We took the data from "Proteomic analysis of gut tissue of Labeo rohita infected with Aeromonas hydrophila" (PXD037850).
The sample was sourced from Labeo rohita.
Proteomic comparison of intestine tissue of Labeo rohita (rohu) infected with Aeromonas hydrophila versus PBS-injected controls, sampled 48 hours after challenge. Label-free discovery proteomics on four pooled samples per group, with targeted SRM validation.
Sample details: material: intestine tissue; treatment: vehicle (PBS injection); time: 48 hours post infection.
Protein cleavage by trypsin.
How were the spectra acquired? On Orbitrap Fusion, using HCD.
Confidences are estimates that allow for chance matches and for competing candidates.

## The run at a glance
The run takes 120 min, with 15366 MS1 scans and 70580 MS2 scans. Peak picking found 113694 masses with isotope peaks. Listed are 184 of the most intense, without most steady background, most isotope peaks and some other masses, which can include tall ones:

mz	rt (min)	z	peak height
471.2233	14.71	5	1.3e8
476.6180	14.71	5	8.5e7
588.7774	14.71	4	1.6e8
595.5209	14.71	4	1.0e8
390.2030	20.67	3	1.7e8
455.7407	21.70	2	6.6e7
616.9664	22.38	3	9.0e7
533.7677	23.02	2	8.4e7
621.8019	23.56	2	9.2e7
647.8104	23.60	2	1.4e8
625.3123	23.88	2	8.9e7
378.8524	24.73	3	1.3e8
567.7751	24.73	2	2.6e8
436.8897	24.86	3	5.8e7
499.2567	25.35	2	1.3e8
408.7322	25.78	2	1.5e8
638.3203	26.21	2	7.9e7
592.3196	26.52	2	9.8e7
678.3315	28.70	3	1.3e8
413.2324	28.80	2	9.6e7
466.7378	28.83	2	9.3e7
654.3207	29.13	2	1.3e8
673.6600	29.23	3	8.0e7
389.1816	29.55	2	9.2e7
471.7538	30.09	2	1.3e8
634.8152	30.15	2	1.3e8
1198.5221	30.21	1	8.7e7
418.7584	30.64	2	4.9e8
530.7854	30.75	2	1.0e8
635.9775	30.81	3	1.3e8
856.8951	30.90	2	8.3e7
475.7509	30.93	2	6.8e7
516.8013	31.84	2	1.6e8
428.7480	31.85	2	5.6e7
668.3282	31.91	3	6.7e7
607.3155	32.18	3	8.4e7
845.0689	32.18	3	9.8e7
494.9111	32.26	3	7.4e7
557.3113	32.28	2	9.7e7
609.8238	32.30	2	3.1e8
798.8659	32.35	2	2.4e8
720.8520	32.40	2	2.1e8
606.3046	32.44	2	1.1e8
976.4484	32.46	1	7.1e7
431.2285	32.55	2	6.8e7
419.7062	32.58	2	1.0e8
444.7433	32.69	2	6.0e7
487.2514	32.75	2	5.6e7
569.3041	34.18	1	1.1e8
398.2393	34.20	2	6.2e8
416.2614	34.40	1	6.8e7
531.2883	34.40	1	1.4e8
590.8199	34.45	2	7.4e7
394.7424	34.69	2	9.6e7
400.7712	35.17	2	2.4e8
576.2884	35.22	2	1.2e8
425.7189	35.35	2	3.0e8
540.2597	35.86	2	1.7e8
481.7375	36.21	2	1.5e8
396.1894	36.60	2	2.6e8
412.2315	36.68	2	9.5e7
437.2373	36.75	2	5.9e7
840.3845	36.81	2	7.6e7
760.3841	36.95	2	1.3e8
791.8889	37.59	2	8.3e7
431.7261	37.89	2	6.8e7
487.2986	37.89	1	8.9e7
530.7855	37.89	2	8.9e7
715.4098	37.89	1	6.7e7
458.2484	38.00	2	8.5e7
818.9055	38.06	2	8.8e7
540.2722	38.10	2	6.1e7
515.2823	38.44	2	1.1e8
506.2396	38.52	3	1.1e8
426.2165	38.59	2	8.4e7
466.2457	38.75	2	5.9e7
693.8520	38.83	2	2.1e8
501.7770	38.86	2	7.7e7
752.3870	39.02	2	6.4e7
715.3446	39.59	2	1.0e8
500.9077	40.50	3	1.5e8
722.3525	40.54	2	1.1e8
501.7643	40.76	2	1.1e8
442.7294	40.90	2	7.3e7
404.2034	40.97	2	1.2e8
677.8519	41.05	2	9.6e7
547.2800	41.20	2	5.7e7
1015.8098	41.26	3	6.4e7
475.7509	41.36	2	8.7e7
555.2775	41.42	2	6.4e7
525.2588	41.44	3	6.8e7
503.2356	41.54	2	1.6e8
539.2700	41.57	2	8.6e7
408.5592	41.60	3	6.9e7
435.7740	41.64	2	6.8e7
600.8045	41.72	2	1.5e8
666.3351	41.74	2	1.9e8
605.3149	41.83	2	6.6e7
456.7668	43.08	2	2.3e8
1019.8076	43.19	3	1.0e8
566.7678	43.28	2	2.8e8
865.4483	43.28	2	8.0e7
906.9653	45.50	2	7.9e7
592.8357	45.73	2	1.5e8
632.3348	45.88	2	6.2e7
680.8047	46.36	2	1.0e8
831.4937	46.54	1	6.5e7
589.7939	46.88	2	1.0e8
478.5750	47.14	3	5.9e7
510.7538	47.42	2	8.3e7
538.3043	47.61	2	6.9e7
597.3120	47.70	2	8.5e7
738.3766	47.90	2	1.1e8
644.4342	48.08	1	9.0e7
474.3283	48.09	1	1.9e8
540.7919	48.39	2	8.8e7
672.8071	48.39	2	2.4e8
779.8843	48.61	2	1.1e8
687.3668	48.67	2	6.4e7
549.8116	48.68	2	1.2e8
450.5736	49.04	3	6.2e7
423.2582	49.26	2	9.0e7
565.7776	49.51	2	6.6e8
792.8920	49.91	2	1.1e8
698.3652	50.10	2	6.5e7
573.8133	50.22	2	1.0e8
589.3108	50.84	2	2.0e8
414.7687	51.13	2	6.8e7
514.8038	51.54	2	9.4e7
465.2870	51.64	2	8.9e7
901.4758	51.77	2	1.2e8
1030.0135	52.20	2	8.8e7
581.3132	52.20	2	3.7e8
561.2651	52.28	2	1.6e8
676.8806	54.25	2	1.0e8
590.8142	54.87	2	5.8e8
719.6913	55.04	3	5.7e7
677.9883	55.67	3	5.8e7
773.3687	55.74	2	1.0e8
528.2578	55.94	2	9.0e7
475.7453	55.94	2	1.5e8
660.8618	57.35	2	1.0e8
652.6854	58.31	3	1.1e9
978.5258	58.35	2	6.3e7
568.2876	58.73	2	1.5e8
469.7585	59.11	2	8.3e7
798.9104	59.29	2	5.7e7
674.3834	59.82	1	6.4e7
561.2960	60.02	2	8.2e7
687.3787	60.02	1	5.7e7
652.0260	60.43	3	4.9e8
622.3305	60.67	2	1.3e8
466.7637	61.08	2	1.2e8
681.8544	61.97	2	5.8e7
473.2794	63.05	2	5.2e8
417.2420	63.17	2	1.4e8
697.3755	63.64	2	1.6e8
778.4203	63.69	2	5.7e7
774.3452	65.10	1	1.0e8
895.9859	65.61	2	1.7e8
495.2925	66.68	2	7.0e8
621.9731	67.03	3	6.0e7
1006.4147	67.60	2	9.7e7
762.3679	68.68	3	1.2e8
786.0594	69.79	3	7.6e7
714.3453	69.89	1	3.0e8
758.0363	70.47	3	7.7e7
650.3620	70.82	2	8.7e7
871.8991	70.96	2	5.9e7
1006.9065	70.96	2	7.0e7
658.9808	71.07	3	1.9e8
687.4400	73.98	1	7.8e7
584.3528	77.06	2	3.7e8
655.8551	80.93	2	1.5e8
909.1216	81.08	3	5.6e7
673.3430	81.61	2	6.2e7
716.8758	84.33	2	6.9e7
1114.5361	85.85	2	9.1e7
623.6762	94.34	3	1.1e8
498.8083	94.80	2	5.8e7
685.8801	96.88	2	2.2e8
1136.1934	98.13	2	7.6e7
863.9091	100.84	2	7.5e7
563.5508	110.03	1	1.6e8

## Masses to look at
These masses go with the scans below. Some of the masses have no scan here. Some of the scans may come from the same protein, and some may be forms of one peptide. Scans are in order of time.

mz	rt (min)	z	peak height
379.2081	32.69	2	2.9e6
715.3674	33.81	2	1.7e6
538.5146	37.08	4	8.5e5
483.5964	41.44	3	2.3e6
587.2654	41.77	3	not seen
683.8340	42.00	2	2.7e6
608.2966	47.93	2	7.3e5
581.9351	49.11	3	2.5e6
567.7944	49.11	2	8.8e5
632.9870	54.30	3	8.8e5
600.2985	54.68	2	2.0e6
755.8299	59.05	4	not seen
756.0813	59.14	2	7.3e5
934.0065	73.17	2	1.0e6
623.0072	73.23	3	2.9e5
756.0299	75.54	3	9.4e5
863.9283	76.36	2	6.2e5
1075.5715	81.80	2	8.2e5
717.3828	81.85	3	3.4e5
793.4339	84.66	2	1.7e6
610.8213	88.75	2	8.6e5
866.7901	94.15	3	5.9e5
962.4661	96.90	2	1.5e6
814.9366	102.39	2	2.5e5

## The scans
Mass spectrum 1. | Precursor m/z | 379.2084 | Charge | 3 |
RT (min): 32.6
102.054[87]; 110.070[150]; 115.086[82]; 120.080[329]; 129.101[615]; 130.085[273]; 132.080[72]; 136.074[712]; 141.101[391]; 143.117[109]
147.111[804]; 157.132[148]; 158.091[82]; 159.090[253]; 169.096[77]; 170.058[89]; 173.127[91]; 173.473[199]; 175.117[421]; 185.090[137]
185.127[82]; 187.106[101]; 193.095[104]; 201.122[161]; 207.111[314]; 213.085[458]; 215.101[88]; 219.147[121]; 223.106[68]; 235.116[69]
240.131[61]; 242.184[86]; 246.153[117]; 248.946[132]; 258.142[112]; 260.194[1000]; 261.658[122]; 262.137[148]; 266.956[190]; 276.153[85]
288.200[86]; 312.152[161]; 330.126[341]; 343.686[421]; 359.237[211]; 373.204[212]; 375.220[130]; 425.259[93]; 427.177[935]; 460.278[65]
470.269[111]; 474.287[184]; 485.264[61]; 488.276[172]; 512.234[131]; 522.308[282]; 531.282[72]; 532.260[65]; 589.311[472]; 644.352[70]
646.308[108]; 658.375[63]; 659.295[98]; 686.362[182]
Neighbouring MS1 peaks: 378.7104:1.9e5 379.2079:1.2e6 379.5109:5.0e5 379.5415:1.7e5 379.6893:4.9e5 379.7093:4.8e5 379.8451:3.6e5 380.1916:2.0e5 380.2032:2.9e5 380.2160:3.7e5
Assigned peaks: 175.117 y1; 246.153 y2; 359.237 y3; 488.276 y4; 485.264 b4; 158.091 y1-NH3; 470.269 y4-H2O; 240.131 b2-NH3; 120.080 b2-H2O(2+); 185.090 b3-NH3(2+); 373.204 precursor-H2O(3+); 102.054 Imm-E; 136.074 Imm-Y
Leading candidate: KQEVYELAR (0.90)
Protein: Kynurenine/alpha-aminoadipate aminotransferase, mitochondrial (H4Q32_002018, A0ABQ8MJG3)

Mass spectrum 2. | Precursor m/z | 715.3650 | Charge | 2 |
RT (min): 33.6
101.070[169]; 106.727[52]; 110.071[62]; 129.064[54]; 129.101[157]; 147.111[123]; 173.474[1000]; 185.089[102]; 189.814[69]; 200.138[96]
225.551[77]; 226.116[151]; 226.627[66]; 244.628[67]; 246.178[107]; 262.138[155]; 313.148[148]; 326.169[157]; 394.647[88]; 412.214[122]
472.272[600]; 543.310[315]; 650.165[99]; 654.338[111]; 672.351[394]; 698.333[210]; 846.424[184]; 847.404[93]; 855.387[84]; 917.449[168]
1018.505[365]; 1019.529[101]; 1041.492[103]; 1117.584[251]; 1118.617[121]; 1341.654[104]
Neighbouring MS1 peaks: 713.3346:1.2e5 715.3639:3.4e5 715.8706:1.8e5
Assigned peaks: 147.111 y1; 246.178 y2; 846.424 y8; 917.449 y9; 1018.505 y10; 1117.584 y11; 185.089 b2; 313.148 b3; 412.214 b4; 129.101 y1-H2O; 101.070 Imm-Q
Leading candidate: SPQVTATNAQADVK (0.90)
Protein: Unconventional myosin-VI (H4Q32_025077, A0ABQ8L0X5)

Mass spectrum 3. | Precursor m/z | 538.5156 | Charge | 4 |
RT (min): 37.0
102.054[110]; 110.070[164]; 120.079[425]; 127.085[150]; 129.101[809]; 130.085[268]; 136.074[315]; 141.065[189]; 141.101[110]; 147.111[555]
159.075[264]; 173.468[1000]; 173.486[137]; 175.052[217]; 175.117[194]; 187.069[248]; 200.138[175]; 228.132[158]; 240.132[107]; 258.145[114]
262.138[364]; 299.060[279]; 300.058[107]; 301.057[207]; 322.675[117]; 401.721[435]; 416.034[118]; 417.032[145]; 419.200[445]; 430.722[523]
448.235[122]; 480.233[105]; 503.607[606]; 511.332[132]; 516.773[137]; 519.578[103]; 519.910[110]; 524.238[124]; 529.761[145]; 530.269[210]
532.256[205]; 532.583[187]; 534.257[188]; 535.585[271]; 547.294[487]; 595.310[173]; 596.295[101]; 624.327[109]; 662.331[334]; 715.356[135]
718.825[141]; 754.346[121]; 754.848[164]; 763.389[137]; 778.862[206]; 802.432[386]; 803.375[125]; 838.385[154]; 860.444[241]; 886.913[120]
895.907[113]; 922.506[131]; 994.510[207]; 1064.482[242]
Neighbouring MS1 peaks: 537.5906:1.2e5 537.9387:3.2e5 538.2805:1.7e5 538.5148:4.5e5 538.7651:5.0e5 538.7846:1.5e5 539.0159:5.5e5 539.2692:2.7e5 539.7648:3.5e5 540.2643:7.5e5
Assigned peaks: 147.111 y1; 262.138 y2; 448.235 y4; 595.310 y5; 838.385 y8; 1064.482 y10; 718.825 y13(2+); 754.346 y14(2+); 535.585 y15(3+); 419.200 b3; 547.294 b4; 322.675 b5(2+); 480.233 b8(2+); 778.862 b14(2+); 519.578 b14(3+); 895.907 b16(2+); 129.101 y1-H2O; 130.085 y1-NH3; 530.269 b4-NH3; 886.913 b16-H2O(2+); 534.257 precursor-NH3(4+); 102.054 Imm-E; 120.079 Imm-F; 519.910 b14(3+) isotope; 754.848 y14(2+) isotope
Leading candidate: RFDKPADEKPEGGEFSVDK (0.99)
Protein: RING-type E3 ubiquitin transferase (ROHU_019747, A0A498N0P3)

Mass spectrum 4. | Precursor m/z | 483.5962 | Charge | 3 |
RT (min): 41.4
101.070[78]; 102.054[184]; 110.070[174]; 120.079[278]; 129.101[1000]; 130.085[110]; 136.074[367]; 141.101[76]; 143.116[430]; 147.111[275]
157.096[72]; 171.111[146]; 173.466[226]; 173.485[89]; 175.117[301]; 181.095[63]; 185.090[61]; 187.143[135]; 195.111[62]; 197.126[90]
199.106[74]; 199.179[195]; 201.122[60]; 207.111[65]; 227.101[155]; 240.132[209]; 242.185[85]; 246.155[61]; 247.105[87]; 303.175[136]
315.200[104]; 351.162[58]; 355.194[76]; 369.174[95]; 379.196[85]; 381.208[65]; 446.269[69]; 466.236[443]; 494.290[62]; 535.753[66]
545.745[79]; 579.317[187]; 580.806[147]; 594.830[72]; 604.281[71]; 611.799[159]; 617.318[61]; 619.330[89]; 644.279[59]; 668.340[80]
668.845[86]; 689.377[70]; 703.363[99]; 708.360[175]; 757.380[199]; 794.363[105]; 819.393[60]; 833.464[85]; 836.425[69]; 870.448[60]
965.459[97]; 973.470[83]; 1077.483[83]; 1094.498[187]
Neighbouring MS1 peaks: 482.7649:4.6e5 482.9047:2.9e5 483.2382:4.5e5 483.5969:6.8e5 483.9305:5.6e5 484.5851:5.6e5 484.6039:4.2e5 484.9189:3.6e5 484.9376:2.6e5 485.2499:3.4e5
Assigned peaks: 175.117 y1; 303.175 y2; 466.236 y3; 579.317 y4; 708.360 y5; 836.425 y6; 965.459 y7; 1094.498 y8; 611.799 y9(2+); 668.340 y10(2+); 870.448 b7; 819.393 y6-NH3; 1077.483 y8-NH3; 199.179 a2; 101.070 Imm-Q; 102.054 Imm-E; 136.074 Imm-Y; 668.845 y10(2+) isotope
Leading candidate: ILKEEQELYQR (0.99)
Protein: Unconventional myosin-VI (H4Q32_025077, A0ABQ8L0X5)

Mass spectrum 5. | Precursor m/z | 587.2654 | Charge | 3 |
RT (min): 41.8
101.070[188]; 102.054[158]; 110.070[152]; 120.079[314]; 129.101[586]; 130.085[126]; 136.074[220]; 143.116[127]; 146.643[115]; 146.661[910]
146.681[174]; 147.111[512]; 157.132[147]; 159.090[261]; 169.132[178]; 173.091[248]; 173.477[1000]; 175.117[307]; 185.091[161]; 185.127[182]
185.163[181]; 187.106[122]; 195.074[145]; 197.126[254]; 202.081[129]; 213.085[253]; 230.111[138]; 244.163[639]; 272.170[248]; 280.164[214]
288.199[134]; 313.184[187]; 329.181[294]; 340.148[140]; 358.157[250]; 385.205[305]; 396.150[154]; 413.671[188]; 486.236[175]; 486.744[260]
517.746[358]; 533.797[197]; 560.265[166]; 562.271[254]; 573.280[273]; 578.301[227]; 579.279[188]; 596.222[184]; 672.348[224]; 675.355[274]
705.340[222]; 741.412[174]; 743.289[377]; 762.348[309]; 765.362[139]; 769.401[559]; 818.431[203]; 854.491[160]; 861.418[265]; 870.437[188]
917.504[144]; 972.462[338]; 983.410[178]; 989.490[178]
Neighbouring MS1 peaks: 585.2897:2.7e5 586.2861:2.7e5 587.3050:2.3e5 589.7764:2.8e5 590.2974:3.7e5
Assigned peaks: 147.111 y1; 244.163 y2; 573.280 y5; 672.348 y6; 769.401 y7; 385.205 y7(2+); 870.437 y8; 596.222 b5; 743.289 b6; 129.101 y1-H2O; 130.085 y1-NH3; 173.091 a2; 340.148 VEE-H2O internal; 358.157 VEE internal; 396.150 EEH internal; 102.054 Imm-E; 110.070 Imm-H; 120.079 Imm-F
Leading candidate: AEEHEFM[Oxidation]TPVEEAPK (0.99)
Protein: Rho GDP-dissociation inhibitor 2-like isoform X2 (ROHU_005694, A0A498N0Q6)

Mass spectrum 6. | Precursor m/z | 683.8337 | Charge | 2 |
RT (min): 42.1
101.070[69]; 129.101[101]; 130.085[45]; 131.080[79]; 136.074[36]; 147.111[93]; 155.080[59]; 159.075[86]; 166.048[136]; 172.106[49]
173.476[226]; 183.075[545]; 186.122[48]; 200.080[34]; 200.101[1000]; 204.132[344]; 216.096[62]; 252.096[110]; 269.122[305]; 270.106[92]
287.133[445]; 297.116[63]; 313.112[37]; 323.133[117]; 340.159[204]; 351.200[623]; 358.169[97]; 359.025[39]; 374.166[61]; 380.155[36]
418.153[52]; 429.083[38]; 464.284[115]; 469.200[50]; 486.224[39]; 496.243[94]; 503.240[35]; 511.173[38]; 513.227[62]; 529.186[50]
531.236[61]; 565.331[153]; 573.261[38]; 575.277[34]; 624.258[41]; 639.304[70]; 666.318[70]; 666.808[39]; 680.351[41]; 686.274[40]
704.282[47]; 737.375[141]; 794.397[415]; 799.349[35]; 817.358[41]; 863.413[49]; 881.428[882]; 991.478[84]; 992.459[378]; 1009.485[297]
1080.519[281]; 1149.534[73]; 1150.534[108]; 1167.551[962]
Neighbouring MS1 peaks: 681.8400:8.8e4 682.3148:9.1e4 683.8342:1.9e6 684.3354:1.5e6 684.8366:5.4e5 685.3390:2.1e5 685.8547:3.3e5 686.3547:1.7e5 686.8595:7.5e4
Assigned peaks: 147.111 y1; 204.132 y2; 351.200 y3; 464.284 y4; 565.331 y5; 680.351 y6; 737.375 y7; 794.397 y8; 881.428 y9; 1009.485 y10; 1080.519 y11; 1167.551 y12; 200.101 b2; 287.133 b3; 358.169 b4; 486.224 b5; 573.261 b6; 129.101 y1-H2O; 130.085 y1-NH3; 186.122 y2-H2O; 863.413 y9-H2O; 991.478 y10-H2O; 992.459 y10-NH3; 496.243 y10-H2O(2+); 1149.534 y12-H2O; 1150.534 y12-NH3; 575.277 y12-H2O(2+); 639.304 y13-H2O(2+); 183.075 b2-NH3; 269.122 b3-H2O; 270.106 b3-NH3; 340.159 b4-H2O; 469.200 b5-NH3; 172.106 a2; 131.080 SA-CO internal; 159.075 SA internal; 216.096 QS internal; 374.166 SAQS internal; 101.070 Imm-Q
Leading candidate: AQSAQSGGDTIFGK (0.99)
Protein: Histidine triad nucleotide-binding 1 (ROHU_010449, A0A498LW95)

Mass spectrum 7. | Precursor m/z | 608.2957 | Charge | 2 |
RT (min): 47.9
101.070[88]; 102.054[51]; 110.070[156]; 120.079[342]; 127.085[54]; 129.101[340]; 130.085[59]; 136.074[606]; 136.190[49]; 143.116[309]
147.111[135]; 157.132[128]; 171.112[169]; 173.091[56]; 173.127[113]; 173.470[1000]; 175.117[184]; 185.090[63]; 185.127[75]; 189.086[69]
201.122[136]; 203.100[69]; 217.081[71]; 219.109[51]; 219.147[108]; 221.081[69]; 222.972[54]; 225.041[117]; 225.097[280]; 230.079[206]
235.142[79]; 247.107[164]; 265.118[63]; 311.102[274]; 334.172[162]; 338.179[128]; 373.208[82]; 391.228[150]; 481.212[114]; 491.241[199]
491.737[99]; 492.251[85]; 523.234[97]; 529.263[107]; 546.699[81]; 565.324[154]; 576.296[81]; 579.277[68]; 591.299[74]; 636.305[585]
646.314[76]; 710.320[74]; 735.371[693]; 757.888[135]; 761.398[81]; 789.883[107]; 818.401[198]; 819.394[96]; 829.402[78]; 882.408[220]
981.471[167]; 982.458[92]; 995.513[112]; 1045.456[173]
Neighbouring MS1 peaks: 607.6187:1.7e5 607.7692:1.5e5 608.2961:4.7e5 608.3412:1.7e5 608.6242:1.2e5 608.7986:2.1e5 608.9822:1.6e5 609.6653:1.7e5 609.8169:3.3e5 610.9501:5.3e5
Assigned peaks: 175.117 y1; 492.251 y4; 579.277 y5; 636.305 y6; 735.371 y7; 882.408 y8; 1045.456 y9; 523.234 y9(2+); 171.112 b2; 334.172 b3; 481.212 b4; 818.401 y8-CH4SO; 981.471 y9-CH4SO; 491.241 y9-CH4SO(2+); 143.116 a2; 136.074 Imm-Y
Leading candidate: AVYM[Oxidation]VGSYGPR (0.99)
Protein: Rho GDP-dissociation inhibitor 2-like isoform X2 (ROHU_005694, A0A498N0Q6)

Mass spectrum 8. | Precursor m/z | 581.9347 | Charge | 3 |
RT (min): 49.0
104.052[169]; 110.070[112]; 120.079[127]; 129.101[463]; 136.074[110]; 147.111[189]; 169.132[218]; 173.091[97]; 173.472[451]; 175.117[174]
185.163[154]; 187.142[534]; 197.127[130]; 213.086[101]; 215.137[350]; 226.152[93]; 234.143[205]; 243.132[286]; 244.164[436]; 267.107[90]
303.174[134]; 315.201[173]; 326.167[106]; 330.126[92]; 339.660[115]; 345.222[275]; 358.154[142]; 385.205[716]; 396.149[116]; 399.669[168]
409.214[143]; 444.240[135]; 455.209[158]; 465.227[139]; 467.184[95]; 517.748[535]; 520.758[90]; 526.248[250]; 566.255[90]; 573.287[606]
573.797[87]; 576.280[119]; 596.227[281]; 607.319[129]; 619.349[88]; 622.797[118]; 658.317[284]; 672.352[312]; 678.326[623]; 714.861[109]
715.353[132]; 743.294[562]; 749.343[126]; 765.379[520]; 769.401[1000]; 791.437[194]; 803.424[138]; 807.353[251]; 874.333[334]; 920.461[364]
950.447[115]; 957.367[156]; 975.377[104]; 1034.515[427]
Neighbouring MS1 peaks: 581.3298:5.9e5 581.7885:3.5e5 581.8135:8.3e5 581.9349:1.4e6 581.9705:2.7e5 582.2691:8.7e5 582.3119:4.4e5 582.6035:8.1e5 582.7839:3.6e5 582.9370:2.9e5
Relative to scan 5, this peptide measures about 15.99 Da lighter. The peaks in common include scan 5's b5, b6, y1, y2, y5, y6, y7 and y7(2+).
Assigned peaks: 147.111 y1; 244.164 y2; 315.201 y3; 444.240 y4; 573.287 y5; 672.352 y6; 769.401 y7; 385.205 y7(2+); 330.126 b3; 467.184 b4; 596.227 b5; 743.294 b6; 874.333 b7; 975.377 b8; 129.101 y1-H2O; 226.152 y2-H2O; 957.367 b8-H2O; 173.091 a2; 326.167 PVE internal; 396.149 EEH internal; 455.209 PVEE internal; 526.248 PVEEA internal; 104.052 Imm-M; 110.070 Imm-H; 120.079 Imm-F
Leading candidate: AEEHEFMTPVEEAPK (0.99)
Protein: Rho GDP-dissociation inhibitor 2-like isoform X2 (ROHU_005694, A0A498N0Q6)

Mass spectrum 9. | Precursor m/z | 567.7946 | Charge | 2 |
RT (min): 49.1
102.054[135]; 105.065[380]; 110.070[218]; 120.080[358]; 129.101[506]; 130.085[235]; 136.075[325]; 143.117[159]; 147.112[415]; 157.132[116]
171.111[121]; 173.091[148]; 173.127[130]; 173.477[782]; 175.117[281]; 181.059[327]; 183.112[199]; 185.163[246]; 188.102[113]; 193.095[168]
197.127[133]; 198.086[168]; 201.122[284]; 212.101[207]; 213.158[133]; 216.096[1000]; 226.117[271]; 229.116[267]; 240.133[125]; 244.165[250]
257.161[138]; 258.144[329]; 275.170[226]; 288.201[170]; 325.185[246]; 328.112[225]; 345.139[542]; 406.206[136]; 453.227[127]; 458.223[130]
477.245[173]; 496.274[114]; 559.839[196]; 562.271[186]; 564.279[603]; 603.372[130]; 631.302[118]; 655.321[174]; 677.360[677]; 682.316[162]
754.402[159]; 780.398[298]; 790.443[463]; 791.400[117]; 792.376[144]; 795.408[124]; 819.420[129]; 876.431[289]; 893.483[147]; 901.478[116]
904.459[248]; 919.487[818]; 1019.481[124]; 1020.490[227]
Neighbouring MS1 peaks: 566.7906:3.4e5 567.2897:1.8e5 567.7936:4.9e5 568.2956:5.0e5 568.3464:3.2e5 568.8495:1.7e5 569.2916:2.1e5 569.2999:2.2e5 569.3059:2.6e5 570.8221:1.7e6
Assigned peaks: 147.112 y1; 275.170 y2; 406.206 y3; 477.245 y4; 564.279 y5; 677.360 y6; 790.443 y7; 919.487 y8; 216.096 b2; 345.139 b3; 458.223 b4; 129.101 y1-H2O; 130.085 y1-NH3; 257.161 y2-H2O; 258.144 y2-NH3; 901.478 y8-H2O; 198.086 b2-H2O; 328.112 b3-NH3; 188.102 a2; 102.054 Imm-E
Leading candidate: SQELLSAMQK (0.99)
Protein: Unconventional myosin-VI (H4Q32_025077, A0ABQ8L0X5)

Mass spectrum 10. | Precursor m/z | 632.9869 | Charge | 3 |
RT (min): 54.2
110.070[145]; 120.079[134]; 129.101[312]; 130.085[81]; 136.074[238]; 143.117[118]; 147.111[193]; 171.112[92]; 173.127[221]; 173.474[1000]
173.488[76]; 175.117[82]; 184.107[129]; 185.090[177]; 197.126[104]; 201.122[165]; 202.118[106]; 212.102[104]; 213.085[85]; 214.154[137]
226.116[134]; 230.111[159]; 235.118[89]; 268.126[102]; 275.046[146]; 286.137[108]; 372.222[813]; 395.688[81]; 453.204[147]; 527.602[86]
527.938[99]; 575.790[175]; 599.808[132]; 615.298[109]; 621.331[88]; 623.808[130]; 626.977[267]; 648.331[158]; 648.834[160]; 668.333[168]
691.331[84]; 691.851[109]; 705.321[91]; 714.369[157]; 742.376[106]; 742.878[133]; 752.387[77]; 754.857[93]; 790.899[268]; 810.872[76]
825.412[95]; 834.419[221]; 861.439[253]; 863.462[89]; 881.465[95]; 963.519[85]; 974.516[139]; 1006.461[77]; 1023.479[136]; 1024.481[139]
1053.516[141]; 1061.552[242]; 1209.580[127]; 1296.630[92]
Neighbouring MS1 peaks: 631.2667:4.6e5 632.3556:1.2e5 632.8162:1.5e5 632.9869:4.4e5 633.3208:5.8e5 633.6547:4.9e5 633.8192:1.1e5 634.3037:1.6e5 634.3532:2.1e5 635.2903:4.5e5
Assigned peaks: 147.111 y1; 372.222 y4; 714.369 y7; 861.439 y8; 974.516 y9; 1061.552 y10; 599.808 y11(2+); 648.331 y12(2+); 691.851 y13(2+); 742.376 y14(2+); 790.899 y15(2+); 527.602 y15(3+); 834.419 y16(2+); 230.111 b2; 129.101 y1-H2O; 130.085 y1-NH3; 201.122 y2-NH3; 825.412 y16-H2O(2+); 212.102 b2-H2O; 213.085 b2-NH3; 453.204 b9-H2O(2+); 705.321 b13-NH3(2+); 754.857 b14-NH3(2+); 202.118 a2; 626.977 precursor-H2O(3+); 185.090 SP internal; 197.126 VP internal; 226.116 PGA internal; 235.118 PH internal; 268.126 TSP-H2O internal; 286.137 TSP internal; 110.070 Imm-H; 120.079 Imm-F; 527.938 y15(3+) isotope; 648.834 y12(2+) isotope; 742.878 y14(2+) isotope
Leading candidate: QTSPTSPHSLFENVPGAK (0.99)
Protein: Bridging integrator 2-like protein (ROHU_033385, A0A498LAU9)

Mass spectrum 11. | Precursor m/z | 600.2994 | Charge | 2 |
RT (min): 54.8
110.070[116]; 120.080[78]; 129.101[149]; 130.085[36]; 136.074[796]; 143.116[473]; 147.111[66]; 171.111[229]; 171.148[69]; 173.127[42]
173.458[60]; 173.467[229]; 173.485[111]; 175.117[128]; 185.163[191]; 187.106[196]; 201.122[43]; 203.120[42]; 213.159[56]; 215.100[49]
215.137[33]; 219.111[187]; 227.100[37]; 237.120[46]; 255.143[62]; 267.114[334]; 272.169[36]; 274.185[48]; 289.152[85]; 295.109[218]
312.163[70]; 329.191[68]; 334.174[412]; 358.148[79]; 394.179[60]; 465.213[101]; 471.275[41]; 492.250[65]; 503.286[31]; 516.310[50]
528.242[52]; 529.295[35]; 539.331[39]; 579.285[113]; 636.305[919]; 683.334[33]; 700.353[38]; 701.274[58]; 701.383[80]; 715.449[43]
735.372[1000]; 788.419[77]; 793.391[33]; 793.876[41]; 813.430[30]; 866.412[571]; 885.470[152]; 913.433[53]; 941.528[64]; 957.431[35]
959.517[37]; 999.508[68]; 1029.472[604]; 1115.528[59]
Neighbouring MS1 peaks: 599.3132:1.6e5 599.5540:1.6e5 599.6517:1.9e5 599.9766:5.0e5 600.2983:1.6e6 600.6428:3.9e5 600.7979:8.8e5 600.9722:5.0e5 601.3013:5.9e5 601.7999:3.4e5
Relative to scan 7, this peptide measures about 15.99 Da lighter. The peaks in common include that scan's b2, b3, y1, y4, y5, y6 and y7. Shifted by that mass: scan 7's b4 to 465.213, y8 to 866.412, y9 to 1029.472.
Assigned peaks: 175.117 y1; 272.169 y2; 329.191 y3; 492.250 y4; 579.285 y5; 636.305 y6; 735.372 y7; 866.412 y8; 1029.472 y9; 171.111 b2; 334.174 b3; 465.213 b4; 255.143 y2-NH3; 312.163 y3-NH3; 143.116 a2; 267.114 YM-CO internal; 295.109 YM internal; 394.179 VYM internal; 136.074 Imm-Y
Leading candidate: AVYMVGSYGPR (0.99)
Protein: Rho GDP-dissociation inhibitor 2-like isoform X2 (ROHU_005694, A0A498N0Q6)
Probable second peptide in the scan: IVYGHLDDPSGQEIVR, 3+, precursor 599.98. Ions: 213.159 b2; 274.185 y2; 516.310 y4; 701.383 y6; 788.419 y7; 885.470 y8; 913.433 b8; 1115.528 y10

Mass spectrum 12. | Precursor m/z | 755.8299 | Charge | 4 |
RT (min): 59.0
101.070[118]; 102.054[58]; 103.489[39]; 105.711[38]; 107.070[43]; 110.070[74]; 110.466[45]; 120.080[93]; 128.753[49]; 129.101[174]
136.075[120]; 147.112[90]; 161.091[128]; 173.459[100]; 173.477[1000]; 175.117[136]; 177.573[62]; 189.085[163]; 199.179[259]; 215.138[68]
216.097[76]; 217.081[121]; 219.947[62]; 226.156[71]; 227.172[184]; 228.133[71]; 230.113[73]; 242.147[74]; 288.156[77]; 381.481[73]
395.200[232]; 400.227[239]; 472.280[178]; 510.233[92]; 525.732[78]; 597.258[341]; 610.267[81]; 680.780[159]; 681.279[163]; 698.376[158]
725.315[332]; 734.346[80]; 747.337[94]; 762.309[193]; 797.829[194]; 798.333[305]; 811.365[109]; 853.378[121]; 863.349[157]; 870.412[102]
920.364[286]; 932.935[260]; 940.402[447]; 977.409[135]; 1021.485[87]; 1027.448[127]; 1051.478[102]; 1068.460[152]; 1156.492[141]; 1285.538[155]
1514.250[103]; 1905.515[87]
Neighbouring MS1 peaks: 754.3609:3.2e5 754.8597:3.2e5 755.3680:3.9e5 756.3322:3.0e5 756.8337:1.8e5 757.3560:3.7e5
Assigned peaks: 175.117 y1; 395.200 y3; 597.258 y5; 725.315 y6; 853.378 y7; 940.402 y8; 1068.460 y9; 217.081 b2; 680.780 b11(2+); 762.309 b12(2+); 797.829 b13(2+); 863.349 b14(2+); 920.364 b15(2+); 525.732 y9-H2O(2+); 189.085 a2; 101.070 Imm-Q; 102.054 Imm-E; 110.070 Imm-H; 120.080 Imm-F; 136.075 Imm-Y; 681.279 b11(2+) isotope; 798.333 b13(2+) isotope
Leading candidate: SEETKDEHFEQYAMNLQSQQSDGYR (0.99)
Protein: Bridging integrator 2-like protein (ROHU_033385, A0A498LAU9)

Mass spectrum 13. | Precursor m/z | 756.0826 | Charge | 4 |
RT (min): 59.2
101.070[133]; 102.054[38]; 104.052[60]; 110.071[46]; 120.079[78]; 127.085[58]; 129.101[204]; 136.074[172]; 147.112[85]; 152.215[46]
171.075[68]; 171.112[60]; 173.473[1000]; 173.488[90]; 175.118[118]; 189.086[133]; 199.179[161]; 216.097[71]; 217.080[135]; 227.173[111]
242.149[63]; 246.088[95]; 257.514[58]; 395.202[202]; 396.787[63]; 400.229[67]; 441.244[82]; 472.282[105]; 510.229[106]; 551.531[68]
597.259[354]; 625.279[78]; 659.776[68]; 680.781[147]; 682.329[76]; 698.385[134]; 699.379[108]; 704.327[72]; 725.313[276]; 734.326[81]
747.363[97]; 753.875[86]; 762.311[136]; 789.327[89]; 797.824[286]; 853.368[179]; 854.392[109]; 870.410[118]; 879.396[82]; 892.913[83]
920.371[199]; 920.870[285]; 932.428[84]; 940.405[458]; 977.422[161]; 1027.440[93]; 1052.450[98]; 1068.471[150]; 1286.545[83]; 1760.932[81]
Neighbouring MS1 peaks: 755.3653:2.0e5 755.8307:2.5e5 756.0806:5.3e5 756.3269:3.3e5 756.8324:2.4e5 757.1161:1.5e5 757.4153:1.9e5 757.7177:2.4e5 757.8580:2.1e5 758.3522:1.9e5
Assigned peaks: 175.118 y1; 395.202 y3; 510.229 y4; 597.259 y5; 725.313 y6; 853.368 y7; 940.405 y8; 1068.471 y9; 217.080 b2; 680.781 b11(2+); 762.311 b12(2+); 797.824 b13(2+); 920.371 b15(2+); 789.327 b13-NH3(2+); 189.086 a2; 216.097 QS internal; 242.149 LQ internal; 246.088 MN internal; 101.070 Imm-Q; 102.054 Imm-E; 104.052 Imm-M; 110.071 Imm-H; 120.079 Imm-F; 136.074 Imm-Y; 920.870 b15(2+) isotope
Leading candidate: SEETKDEHFEQYAMNLQSQQSDGYR at M+1 (0.99)
Protein: Bridging integrator 2-like protein (ROHU_033385, A0A498LAU9)

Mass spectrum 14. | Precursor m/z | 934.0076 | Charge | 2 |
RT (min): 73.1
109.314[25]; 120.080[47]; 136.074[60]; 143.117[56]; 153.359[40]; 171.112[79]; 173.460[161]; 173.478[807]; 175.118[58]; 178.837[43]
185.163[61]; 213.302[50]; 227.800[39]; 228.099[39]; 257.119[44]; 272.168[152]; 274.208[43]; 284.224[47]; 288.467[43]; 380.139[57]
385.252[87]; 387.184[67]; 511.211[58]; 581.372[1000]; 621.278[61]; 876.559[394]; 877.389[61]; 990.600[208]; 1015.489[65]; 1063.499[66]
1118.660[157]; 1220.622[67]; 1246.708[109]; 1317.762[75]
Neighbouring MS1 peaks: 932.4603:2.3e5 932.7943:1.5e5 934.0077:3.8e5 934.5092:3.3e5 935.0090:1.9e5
Assigned peaks: 175.118 y1; 272.168 y2; 385.252 y3; 581.372 y5; 876.559 y8; 990.600 y9; 1118.660 y10; 1246.708 y11; 1317.762 y12; 171.112 b2; 387.184 b4; 621.278 b6; 877.389 b8; 143.117 a2; 380.139 TDY internal; 136.074 Imm-Y
Leading candidate: AVTDYAQQNPVVPVLPR (0.99)
Protein: Unconventional myosin-VI (H4Q32_025077, A0ABQ8L0X5)

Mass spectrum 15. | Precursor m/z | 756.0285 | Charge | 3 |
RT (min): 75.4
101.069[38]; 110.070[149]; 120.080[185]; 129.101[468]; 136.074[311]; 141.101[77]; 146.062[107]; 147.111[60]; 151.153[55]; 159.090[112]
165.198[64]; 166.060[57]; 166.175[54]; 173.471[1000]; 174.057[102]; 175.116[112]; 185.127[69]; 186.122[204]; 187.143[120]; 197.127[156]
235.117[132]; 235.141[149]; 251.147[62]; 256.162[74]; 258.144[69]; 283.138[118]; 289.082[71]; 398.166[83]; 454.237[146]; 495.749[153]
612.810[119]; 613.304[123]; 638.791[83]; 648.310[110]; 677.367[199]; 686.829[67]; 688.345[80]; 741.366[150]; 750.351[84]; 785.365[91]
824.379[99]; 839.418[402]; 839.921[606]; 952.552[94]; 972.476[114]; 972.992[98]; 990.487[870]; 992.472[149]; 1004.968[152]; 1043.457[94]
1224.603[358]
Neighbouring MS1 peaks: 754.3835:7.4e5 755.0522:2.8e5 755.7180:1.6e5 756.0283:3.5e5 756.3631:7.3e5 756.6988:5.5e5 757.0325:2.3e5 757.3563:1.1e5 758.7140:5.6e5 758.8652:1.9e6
Assigned peaks: 175.116 y1; 677.367 y6; 990.487 y9; 495.749 y9(2+); 1224.603 y11; 612.810 y11(2+); 648.310 y12(2+); 741.366 y13(2+); 839.418 y15(2+); 174.057 b1; 289.082 b2; 785.365 b7; 638.791 b11(2+); 972.476 y9-H2O; 146.062 a1; 750.351 precursor-NH3(3+); 101.069 Imm-Q; 110.070 Imm-H; 120.080 Imm-F; 159.090 Imm-W; 839.921 y15(2+) isotope
Leading candidate: [Acetyl]-MDDGKPVWAPHPTDGFQLGR (0.90)
Protein: Unconventional myosin-VI (H4Q32_025077, A0ABQ8L0X5)

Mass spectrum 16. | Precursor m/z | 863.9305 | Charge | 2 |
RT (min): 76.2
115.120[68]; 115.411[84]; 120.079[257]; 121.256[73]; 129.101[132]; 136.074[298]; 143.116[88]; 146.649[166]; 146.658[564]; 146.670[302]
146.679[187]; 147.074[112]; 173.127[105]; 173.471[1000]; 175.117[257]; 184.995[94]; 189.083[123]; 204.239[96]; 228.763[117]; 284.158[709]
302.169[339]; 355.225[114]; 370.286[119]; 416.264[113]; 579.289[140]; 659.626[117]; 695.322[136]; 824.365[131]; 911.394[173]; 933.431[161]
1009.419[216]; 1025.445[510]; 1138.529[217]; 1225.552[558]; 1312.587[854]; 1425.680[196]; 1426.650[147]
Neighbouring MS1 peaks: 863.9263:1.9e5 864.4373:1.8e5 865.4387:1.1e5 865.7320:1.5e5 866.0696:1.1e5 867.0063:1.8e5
Assigned peaks: 175.117 y1; 695.322 y5; 824.365 y6; 911.394 y7; 1025.445 y8; 1138.529 y9; 1225.552 y10; 1312.587 y11; 1425.680 y12; 189.083 b2; 302.169 b3; 284.158 b3-H2O; 136.074 Imm-Y
Leading candidate: TSLLSSLNSEDYIER (0.99)
Protein: 15-hydroxyprostaglandin dehydrogenase [NAD(+)] (H4Q32_018910, A0ABQ8LJS5)

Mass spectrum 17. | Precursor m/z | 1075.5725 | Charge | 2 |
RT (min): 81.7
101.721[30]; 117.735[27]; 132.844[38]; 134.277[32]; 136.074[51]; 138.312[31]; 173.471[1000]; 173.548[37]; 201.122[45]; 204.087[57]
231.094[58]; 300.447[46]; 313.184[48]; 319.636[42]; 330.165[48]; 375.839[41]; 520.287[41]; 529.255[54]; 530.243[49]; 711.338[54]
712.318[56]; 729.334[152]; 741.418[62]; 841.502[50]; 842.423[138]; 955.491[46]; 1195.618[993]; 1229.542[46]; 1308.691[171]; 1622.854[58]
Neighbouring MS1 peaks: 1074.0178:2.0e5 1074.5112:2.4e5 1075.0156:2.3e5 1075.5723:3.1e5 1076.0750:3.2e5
Assigned peaks: 741.418 y7; 1195.618 y11; 1308.691 y12; 313.184 b3; 529.255 b5; 729.334 b7; 842.423 b8; 955.491 b9; 712.318 b7-NH3
Leading candidate: IAQSEAELIPEEVPVEAGLR (0.90)
Protein: Unconventional myosin-VI (H4Q32_025077, A0ABQ8L0X5)

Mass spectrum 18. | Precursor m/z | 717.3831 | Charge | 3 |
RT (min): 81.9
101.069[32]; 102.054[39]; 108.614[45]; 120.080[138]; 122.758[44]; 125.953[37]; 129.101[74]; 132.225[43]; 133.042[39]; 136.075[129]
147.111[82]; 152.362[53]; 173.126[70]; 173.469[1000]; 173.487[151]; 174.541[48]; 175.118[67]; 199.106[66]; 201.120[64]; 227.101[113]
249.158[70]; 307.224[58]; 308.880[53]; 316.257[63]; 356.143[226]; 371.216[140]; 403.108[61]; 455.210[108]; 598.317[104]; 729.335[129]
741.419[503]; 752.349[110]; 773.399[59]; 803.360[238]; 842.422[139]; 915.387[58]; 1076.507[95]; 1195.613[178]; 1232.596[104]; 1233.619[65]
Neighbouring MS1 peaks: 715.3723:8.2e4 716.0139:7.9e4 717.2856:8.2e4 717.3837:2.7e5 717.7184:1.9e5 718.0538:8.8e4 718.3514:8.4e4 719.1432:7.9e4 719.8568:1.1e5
The same neutral mass as scan 17, at another charge and at about the same time. Shared peaks include scan 17's b7, b8, y7 and y11.
Assigned peaks: 175.118 y1; 741.419 y7; 371.216 y7(2+); 1195.613 y11; 598.317 y11(2+); 729.335 b7; 842.422 b8; 356.143 PEE internal; 455.210 PEEV internal; 101.069 Imm-Q; 102.054 Imm-E
Leading candidate: IAQSEAELIPEEVPVEAGLR (0.90)
Protein: Unconventional myosin-VI (H4Q32_025077, A0ABQ8L0X5)

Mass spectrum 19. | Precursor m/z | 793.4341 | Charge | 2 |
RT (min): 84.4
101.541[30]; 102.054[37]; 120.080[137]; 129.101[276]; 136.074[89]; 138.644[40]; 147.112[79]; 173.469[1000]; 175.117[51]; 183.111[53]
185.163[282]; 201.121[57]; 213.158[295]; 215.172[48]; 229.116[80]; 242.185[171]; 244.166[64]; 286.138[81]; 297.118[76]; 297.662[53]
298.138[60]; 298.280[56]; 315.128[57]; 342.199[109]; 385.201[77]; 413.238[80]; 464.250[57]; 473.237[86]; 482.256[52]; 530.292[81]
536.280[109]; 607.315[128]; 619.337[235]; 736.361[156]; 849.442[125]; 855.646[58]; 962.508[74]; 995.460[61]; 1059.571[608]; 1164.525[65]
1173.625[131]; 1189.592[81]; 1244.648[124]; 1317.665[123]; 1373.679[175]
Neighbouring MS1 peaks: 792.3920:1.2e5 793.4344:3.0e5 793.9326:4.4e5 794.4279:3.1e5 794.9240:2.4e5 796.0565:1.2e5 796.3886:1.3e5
Assigned peaks: 147.112 y1; 536.280 y5; 607.315 y6; 736.361 y7; 849.442 y8; 1059.571 y10; 530.292 y10(2+); 1173.625 y11; 1244.648 y12; 1373.679 y13; 213.158 b2; 342.199 b3; 413.238 b4; 129.101 y1-H2O; 201.121 y2-NH3; 962.508 b9-NH3; 185.163 a2; 229.116 VE internal; 297.118 EAN-H2O internal; 315.128 EAN internal; 102.054 Imm-E; 120.080 Imm-F
Leading candidate: IVEANPLLEAFGNAK (0.99)
Protein: Unconventional myosin-VI (H4Q32_025077, A0ABQ8L0X5)

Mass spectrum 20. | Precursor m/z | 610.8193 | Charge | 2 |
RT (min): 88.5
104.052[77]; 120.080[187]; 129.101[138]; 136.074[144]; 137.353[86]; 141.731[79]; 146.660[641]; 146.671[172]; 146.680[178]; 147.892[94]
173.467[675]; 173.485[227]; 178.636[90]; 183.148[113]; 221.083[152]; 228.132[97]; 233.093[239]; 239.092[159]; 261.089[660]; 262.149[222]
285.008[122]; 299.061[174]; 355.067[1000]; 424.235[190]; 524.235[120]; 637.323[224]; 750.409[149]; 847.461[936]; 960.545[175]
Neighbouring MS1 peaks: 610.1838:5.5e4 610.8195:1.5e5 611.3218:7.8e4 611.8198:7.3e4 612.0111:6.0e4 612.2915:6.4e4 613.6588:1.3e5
Assigned peaks: 262.149 y2; 637.323 y5; 750.409 y6; 847.461 y7; 424.235 y7(2+); 960.545 y8; 261.089 b2; 233.093 a2; 104.052 Imm-M; 120.080 Imm-F
Leading candidate: MELPILFDSR (0.99)
Protein: Bridging integrator 2-like protein (ROHU_033385, A0A498LAU9)

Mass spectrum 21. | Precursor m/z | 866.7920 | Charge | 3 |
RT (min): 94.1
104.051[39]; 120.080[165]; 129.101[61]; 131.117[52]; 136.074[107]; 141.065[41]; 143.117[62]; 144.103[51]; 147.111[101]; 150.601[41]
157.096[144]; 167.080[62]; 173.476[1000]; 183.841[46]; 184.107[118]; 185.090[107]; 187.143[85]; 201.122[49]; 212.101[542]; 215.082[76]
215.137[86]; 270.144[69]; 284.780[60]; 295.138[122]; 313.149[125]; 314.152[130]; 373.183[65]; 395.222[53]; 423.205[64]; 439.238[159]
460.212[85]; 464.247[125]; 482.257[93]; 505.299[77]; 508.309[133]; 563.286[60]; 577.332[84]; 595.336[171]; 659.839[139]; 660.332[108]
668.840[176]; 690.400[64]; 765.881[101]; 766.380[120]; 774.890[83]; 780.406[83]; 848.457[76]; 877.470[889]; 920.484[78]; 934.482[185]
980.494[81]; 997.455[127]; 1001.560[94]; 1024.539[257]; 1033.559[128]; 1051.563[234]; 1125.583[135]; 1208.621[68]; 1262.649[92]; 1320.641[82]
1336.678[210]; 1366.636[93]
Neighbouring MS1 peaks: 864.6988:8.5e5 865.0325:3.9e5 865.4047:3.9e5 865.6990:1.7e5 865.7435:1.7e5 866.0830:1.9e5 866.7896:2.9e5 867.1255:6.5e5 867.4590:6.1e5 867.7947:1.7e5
Assigned peaks: 147.111 y1; 505.299 y5; 780.406 y7; 877.470 y8; 439.238 y8(2+); 1024.539 y9; 1125.583 y10; 563.286 y10(2+); 1336.678 y12; 668.840 y12(2+); 185.090 b2; 482.257 b5; 595.336 b6; 1051.563 b12; 1262.649 b14; 129.101 y1-H2O; 201.122 y4-NH3(2+); 659.839 y12-H2O(2+); 660.332 y12-NH3(2+); 765.881 y14-NH3(2+); 167.080 b2-H2O; 464.247 b5-H2O; 577.332 b6-H2O; 1033.559 b12-H2O; 157.096 a2; 184.107 PN-CO internal; 212.101 PN internal; 295.138 PNT-H2O internal; 313.149 PNT internal; 373.183 PFQ internal; 395.222 PPSL internal; 460.212 PNTF internal; 508.309 PPSLI internal; 120.080 Imm-F; 766.380 y14-NH3(2+) isotope
Leading candidate: SPPSLISLAGGAPNPNTFPFQSASIK (0.90)
Protein: Kynurenine/alpha-aminoadipate aminotransferase, mitochondrial (H4Q32_002018, A0ABQ8MJG3)

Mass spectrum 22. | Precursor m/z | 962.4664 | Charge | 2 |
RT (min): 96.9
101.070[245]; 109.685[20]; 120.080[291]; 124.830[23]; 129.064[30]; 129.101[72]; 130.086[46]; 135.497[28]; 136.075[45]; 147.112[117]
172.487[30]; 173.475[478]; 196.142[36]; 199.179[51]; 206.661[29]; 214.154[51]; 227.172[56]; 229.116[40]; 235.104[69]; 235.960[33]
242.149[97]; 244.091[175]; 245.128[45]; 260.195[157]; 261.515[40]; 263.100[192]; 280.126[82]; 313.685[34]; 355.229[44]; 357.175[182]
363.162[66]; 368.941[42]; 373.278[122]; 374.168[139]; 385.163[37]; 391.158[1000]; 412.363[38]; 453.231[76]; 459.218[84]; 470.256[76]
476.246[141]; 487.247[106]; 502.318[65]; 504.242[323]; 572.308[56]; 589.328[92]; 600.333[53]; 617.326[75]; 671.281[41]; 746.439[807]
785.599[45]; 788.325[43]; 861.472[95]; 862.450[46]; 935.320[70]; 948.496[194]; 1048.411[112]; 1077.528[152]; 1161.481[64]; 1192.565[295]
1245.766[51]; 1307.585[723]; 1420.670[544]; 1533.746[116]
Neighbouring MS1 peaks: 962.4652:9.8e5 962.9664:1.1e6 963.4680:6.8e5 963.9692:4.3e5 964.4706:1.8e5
Assigned peaks: 147.112 y1; 260.195 y2; 373.278 y3; 502.318 y4; 746.439 y6; 861.472 y7; 948.496 y8; 1077.528 y9; 1192.565 y10; 1307.585 y11; 1420.670 y12; 1533.746 y13; 263.100 b2; 391.158 b3; 504.242 b4; 617.326 b5; 129.101 y1-H2O; 130.086 y1-NH3; 235.104 a2; 363.162 a3; 476.246 a4; 589.328 a5; 199.179 LL-CO internal; 214.154 QL-CO internal; 227.172 LL internal; 229.116 LD internal; 242.149 QL internal; 244.091 DQ internal; 245.128 PF internal; 355.229 QLL internal; 357.175 DQL internal; 374.168 PFE internal; 470.256 DQLL internal; 600.333 PFEIL internal; 101.070 Imm-Q; 120.080 Imm-F
Leading candidate: FDQLLDDESDPFEILK (0.99)
Protein: RING-type E3 ubiquitin transferase (ROHU_019747, A0A498N0P3)

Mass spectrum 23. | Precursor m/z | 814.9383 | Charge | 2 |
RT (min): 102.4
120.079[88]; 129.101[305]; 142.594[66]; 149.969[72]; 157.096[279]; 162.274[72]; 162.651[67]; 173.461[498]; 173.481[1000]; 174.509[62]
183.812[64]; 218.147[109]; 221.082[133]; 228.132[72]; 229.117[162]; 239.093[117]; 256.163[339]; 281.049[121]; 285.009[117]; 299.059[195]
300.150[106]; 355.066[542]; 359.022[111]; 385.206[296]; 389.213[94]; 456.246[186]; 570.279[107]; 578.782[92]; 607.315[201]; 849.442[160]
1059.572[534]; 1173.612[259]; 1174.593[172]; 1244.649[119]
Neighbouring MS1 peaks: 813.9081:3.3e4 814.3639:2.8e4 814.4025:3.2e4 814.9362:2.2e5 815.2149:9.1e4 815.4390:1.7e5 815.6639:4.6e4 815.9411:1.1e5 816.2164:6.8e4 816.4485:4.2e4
Relative to scan 19, the neutral mass is about 43.01 Da heavier. The peaks in common include that scan's y6, y8, y10, y11 and y12. Shifted by that mass: scan 19's b2 to 256.163, b3 to 385.206, b4 to 456.246.
Assigned peaks: 218.147 y2; 389.213 y4; 607.315 y6; 849.442 y8; 1059.572 y10; 1173.612 y11; 1244.649 y12; 157.096 b1; 256.163 b2; 385.206 b3; 456.246 b4; 570.279 b5; 129.101 a1; 229.117 VE internal; 300.150 VEA internal; 120.079 Imm-F
Leading candidate: [Carbamyl]-IVEANPLLEAFGNAK (0.90)
Protein: Unconventional myosin-VI (H4Q32_025077, A0ABQ8L0X5)

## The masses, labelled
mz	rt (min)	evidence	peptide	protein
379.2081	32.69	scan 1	KQEVYELAR	Kynurenine/alpha-aminoadipate aminotransferase, mitochondrial (A0ABQ8MJG3)
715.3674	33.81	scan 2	SPQVTATNAQADVK	Unconventional myosin-VI (A0ABQ8L0X5)
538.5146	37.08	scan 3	RFDKPADEKPEGGEFSVDK	RING-type E3 ubiquitin transferase (A0A498N0P3)
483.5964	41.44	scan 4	ILKEEQELYQR	Unconventional myosin-VI (A0ABQ8L0X5)
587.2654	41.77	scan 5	AEEHEFM[Oxidation]TPVEEAPK	Rho GDP-dissociation inhibitor 2-like isoform X2 (A0A498N0Q6)
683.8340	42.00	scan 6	AQSAQSGGDTIFGK	Histidine triad nucleotide-binding 1 (A0A498LW95)
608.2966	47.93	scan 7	AVYM[Oxidation]VGSYGPR	Rho GDP-dissociation inhibitor 2-like isoform X2 (A0A498N0Q6)
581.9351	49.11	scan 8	AEEHEFMTPVEEAPK	Rho GDP-dissociation inhibitor 2-like isoform X2 (A0A498N0Q6)
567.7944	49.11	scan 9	SQELLSAMQK	Unconventional myosin-VI (A0ABQ8L0X5)
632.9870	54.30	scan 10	QTSPTSPHSLFENVPGAK	Bridging integrator 2-like protein (A0A498LAU9)
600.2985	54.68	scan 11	AVYMVGSYGPR	Rho GDP-dissociation inhibitor 2-like isoform X2 (A0A498N0Q6)
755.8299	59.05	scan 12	SEETKDEHFEQYAMNLQSQQSDGYR	Bridging integrator 2-like protein (A0A498LAU9)
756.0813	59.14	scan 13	SEETKDEHFEQYAMNLQSQQSDGYR at M+1	Bridging integrator 2-like protein (A0A498LAU9)
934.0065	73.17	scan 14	AVTDYAQQNPVVPVLPR	Unconventional myosin-VI (A0ABQ8L0X5)
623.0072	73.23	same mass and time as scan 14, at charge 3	AVTDYAQQNPVVPVLPR	Unconventional myosin-VI (A0ABQ8L0X5)
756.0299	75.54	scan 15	[Acetyl]-MDDGKPVWAPHPTDGFQLGR	Unconventional myosin-VI (A0ABQ8L0X5)
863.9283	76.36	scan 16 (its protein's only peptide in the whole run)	TSLLSSLNSEDYIER	15-hydroxyprostaglandin dehydrogenase [NAD(+)] (A0ABQ8LJS5) (rests on one peptide)
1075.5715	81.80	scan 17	IAQSEAELIPEEVPVEAGLR	Unconventional myosin-VI (A0ABQ8L0X5)
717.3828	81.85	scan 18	IAQSEAELIPEEVPVEAGLR	Unconventional myosin-VI (A0ABQ8L0X5)
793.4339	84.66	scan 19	IVEANPLLEAFGNAK	Unconventional myosin-VI (A0ABQ8L0X5)
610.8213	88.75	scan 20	MELPILFDSR	Bridging integrator 2-like protein (A0A498LAU9)
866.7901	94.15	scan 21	SPPSLISLAGGAPNPNTFPFQSASIK	Kynurenine/alpha-aminoadipate aminotransferase, mitochondrial (A0ABQ8MJG3)
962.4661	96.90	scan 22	FDQLLDDESDPFEILK	RING-type E3 ubiquitin transferase (A0A498N0P3)
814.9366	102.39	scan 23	[Carbamyl]-IVEANPLLEAFGNAK	Unconventional myosin-VI (A0ABQ8L0X5)

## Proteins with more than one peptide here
- Scans 1 and 21: 2 peptides of Kynurenine/alpha-aminoadipate aminotransferase, mitochondrial (H4Q32_002018, A0ABQ8MJG3). These scans cover residues 29-54 and 213-221 of its 425 residues.
- Scans 2, 4, 9, 14, 15, 17, 18, 19 and 23: 7 peptides of Unconventional myosin-VI (H4Q32_025077, A0ABQ8L0X5). These scans cover residues 1-20, 144-158, 433-443, 838-847, 948-967, 995-1008 and 1068-1084 of its 1211 residues.
- Scans 3 and 22: 2 peptides of RING-type E3 ubiquitin transferase (ROHU_019747, A0A498N0P3). These scans cover residues 17-32 and 127-145 of its 550 residues.
- Scans 5, 7, 8 and 11: 2 peptides of Rho GDP-dissociation inhibitor 2-like isoform X2 (ROHU_005694, A0A498N0Q6). These scans cover residues 153-178 of its 217 residues.
- Scans 10, 12, 13 and 20: 3 peptides of Bridging integrator 2-like protein (ROHU_033385, A0A498LAU9). These scans cover residues 36-60, 194-203 and 311-328 of its 503 residues.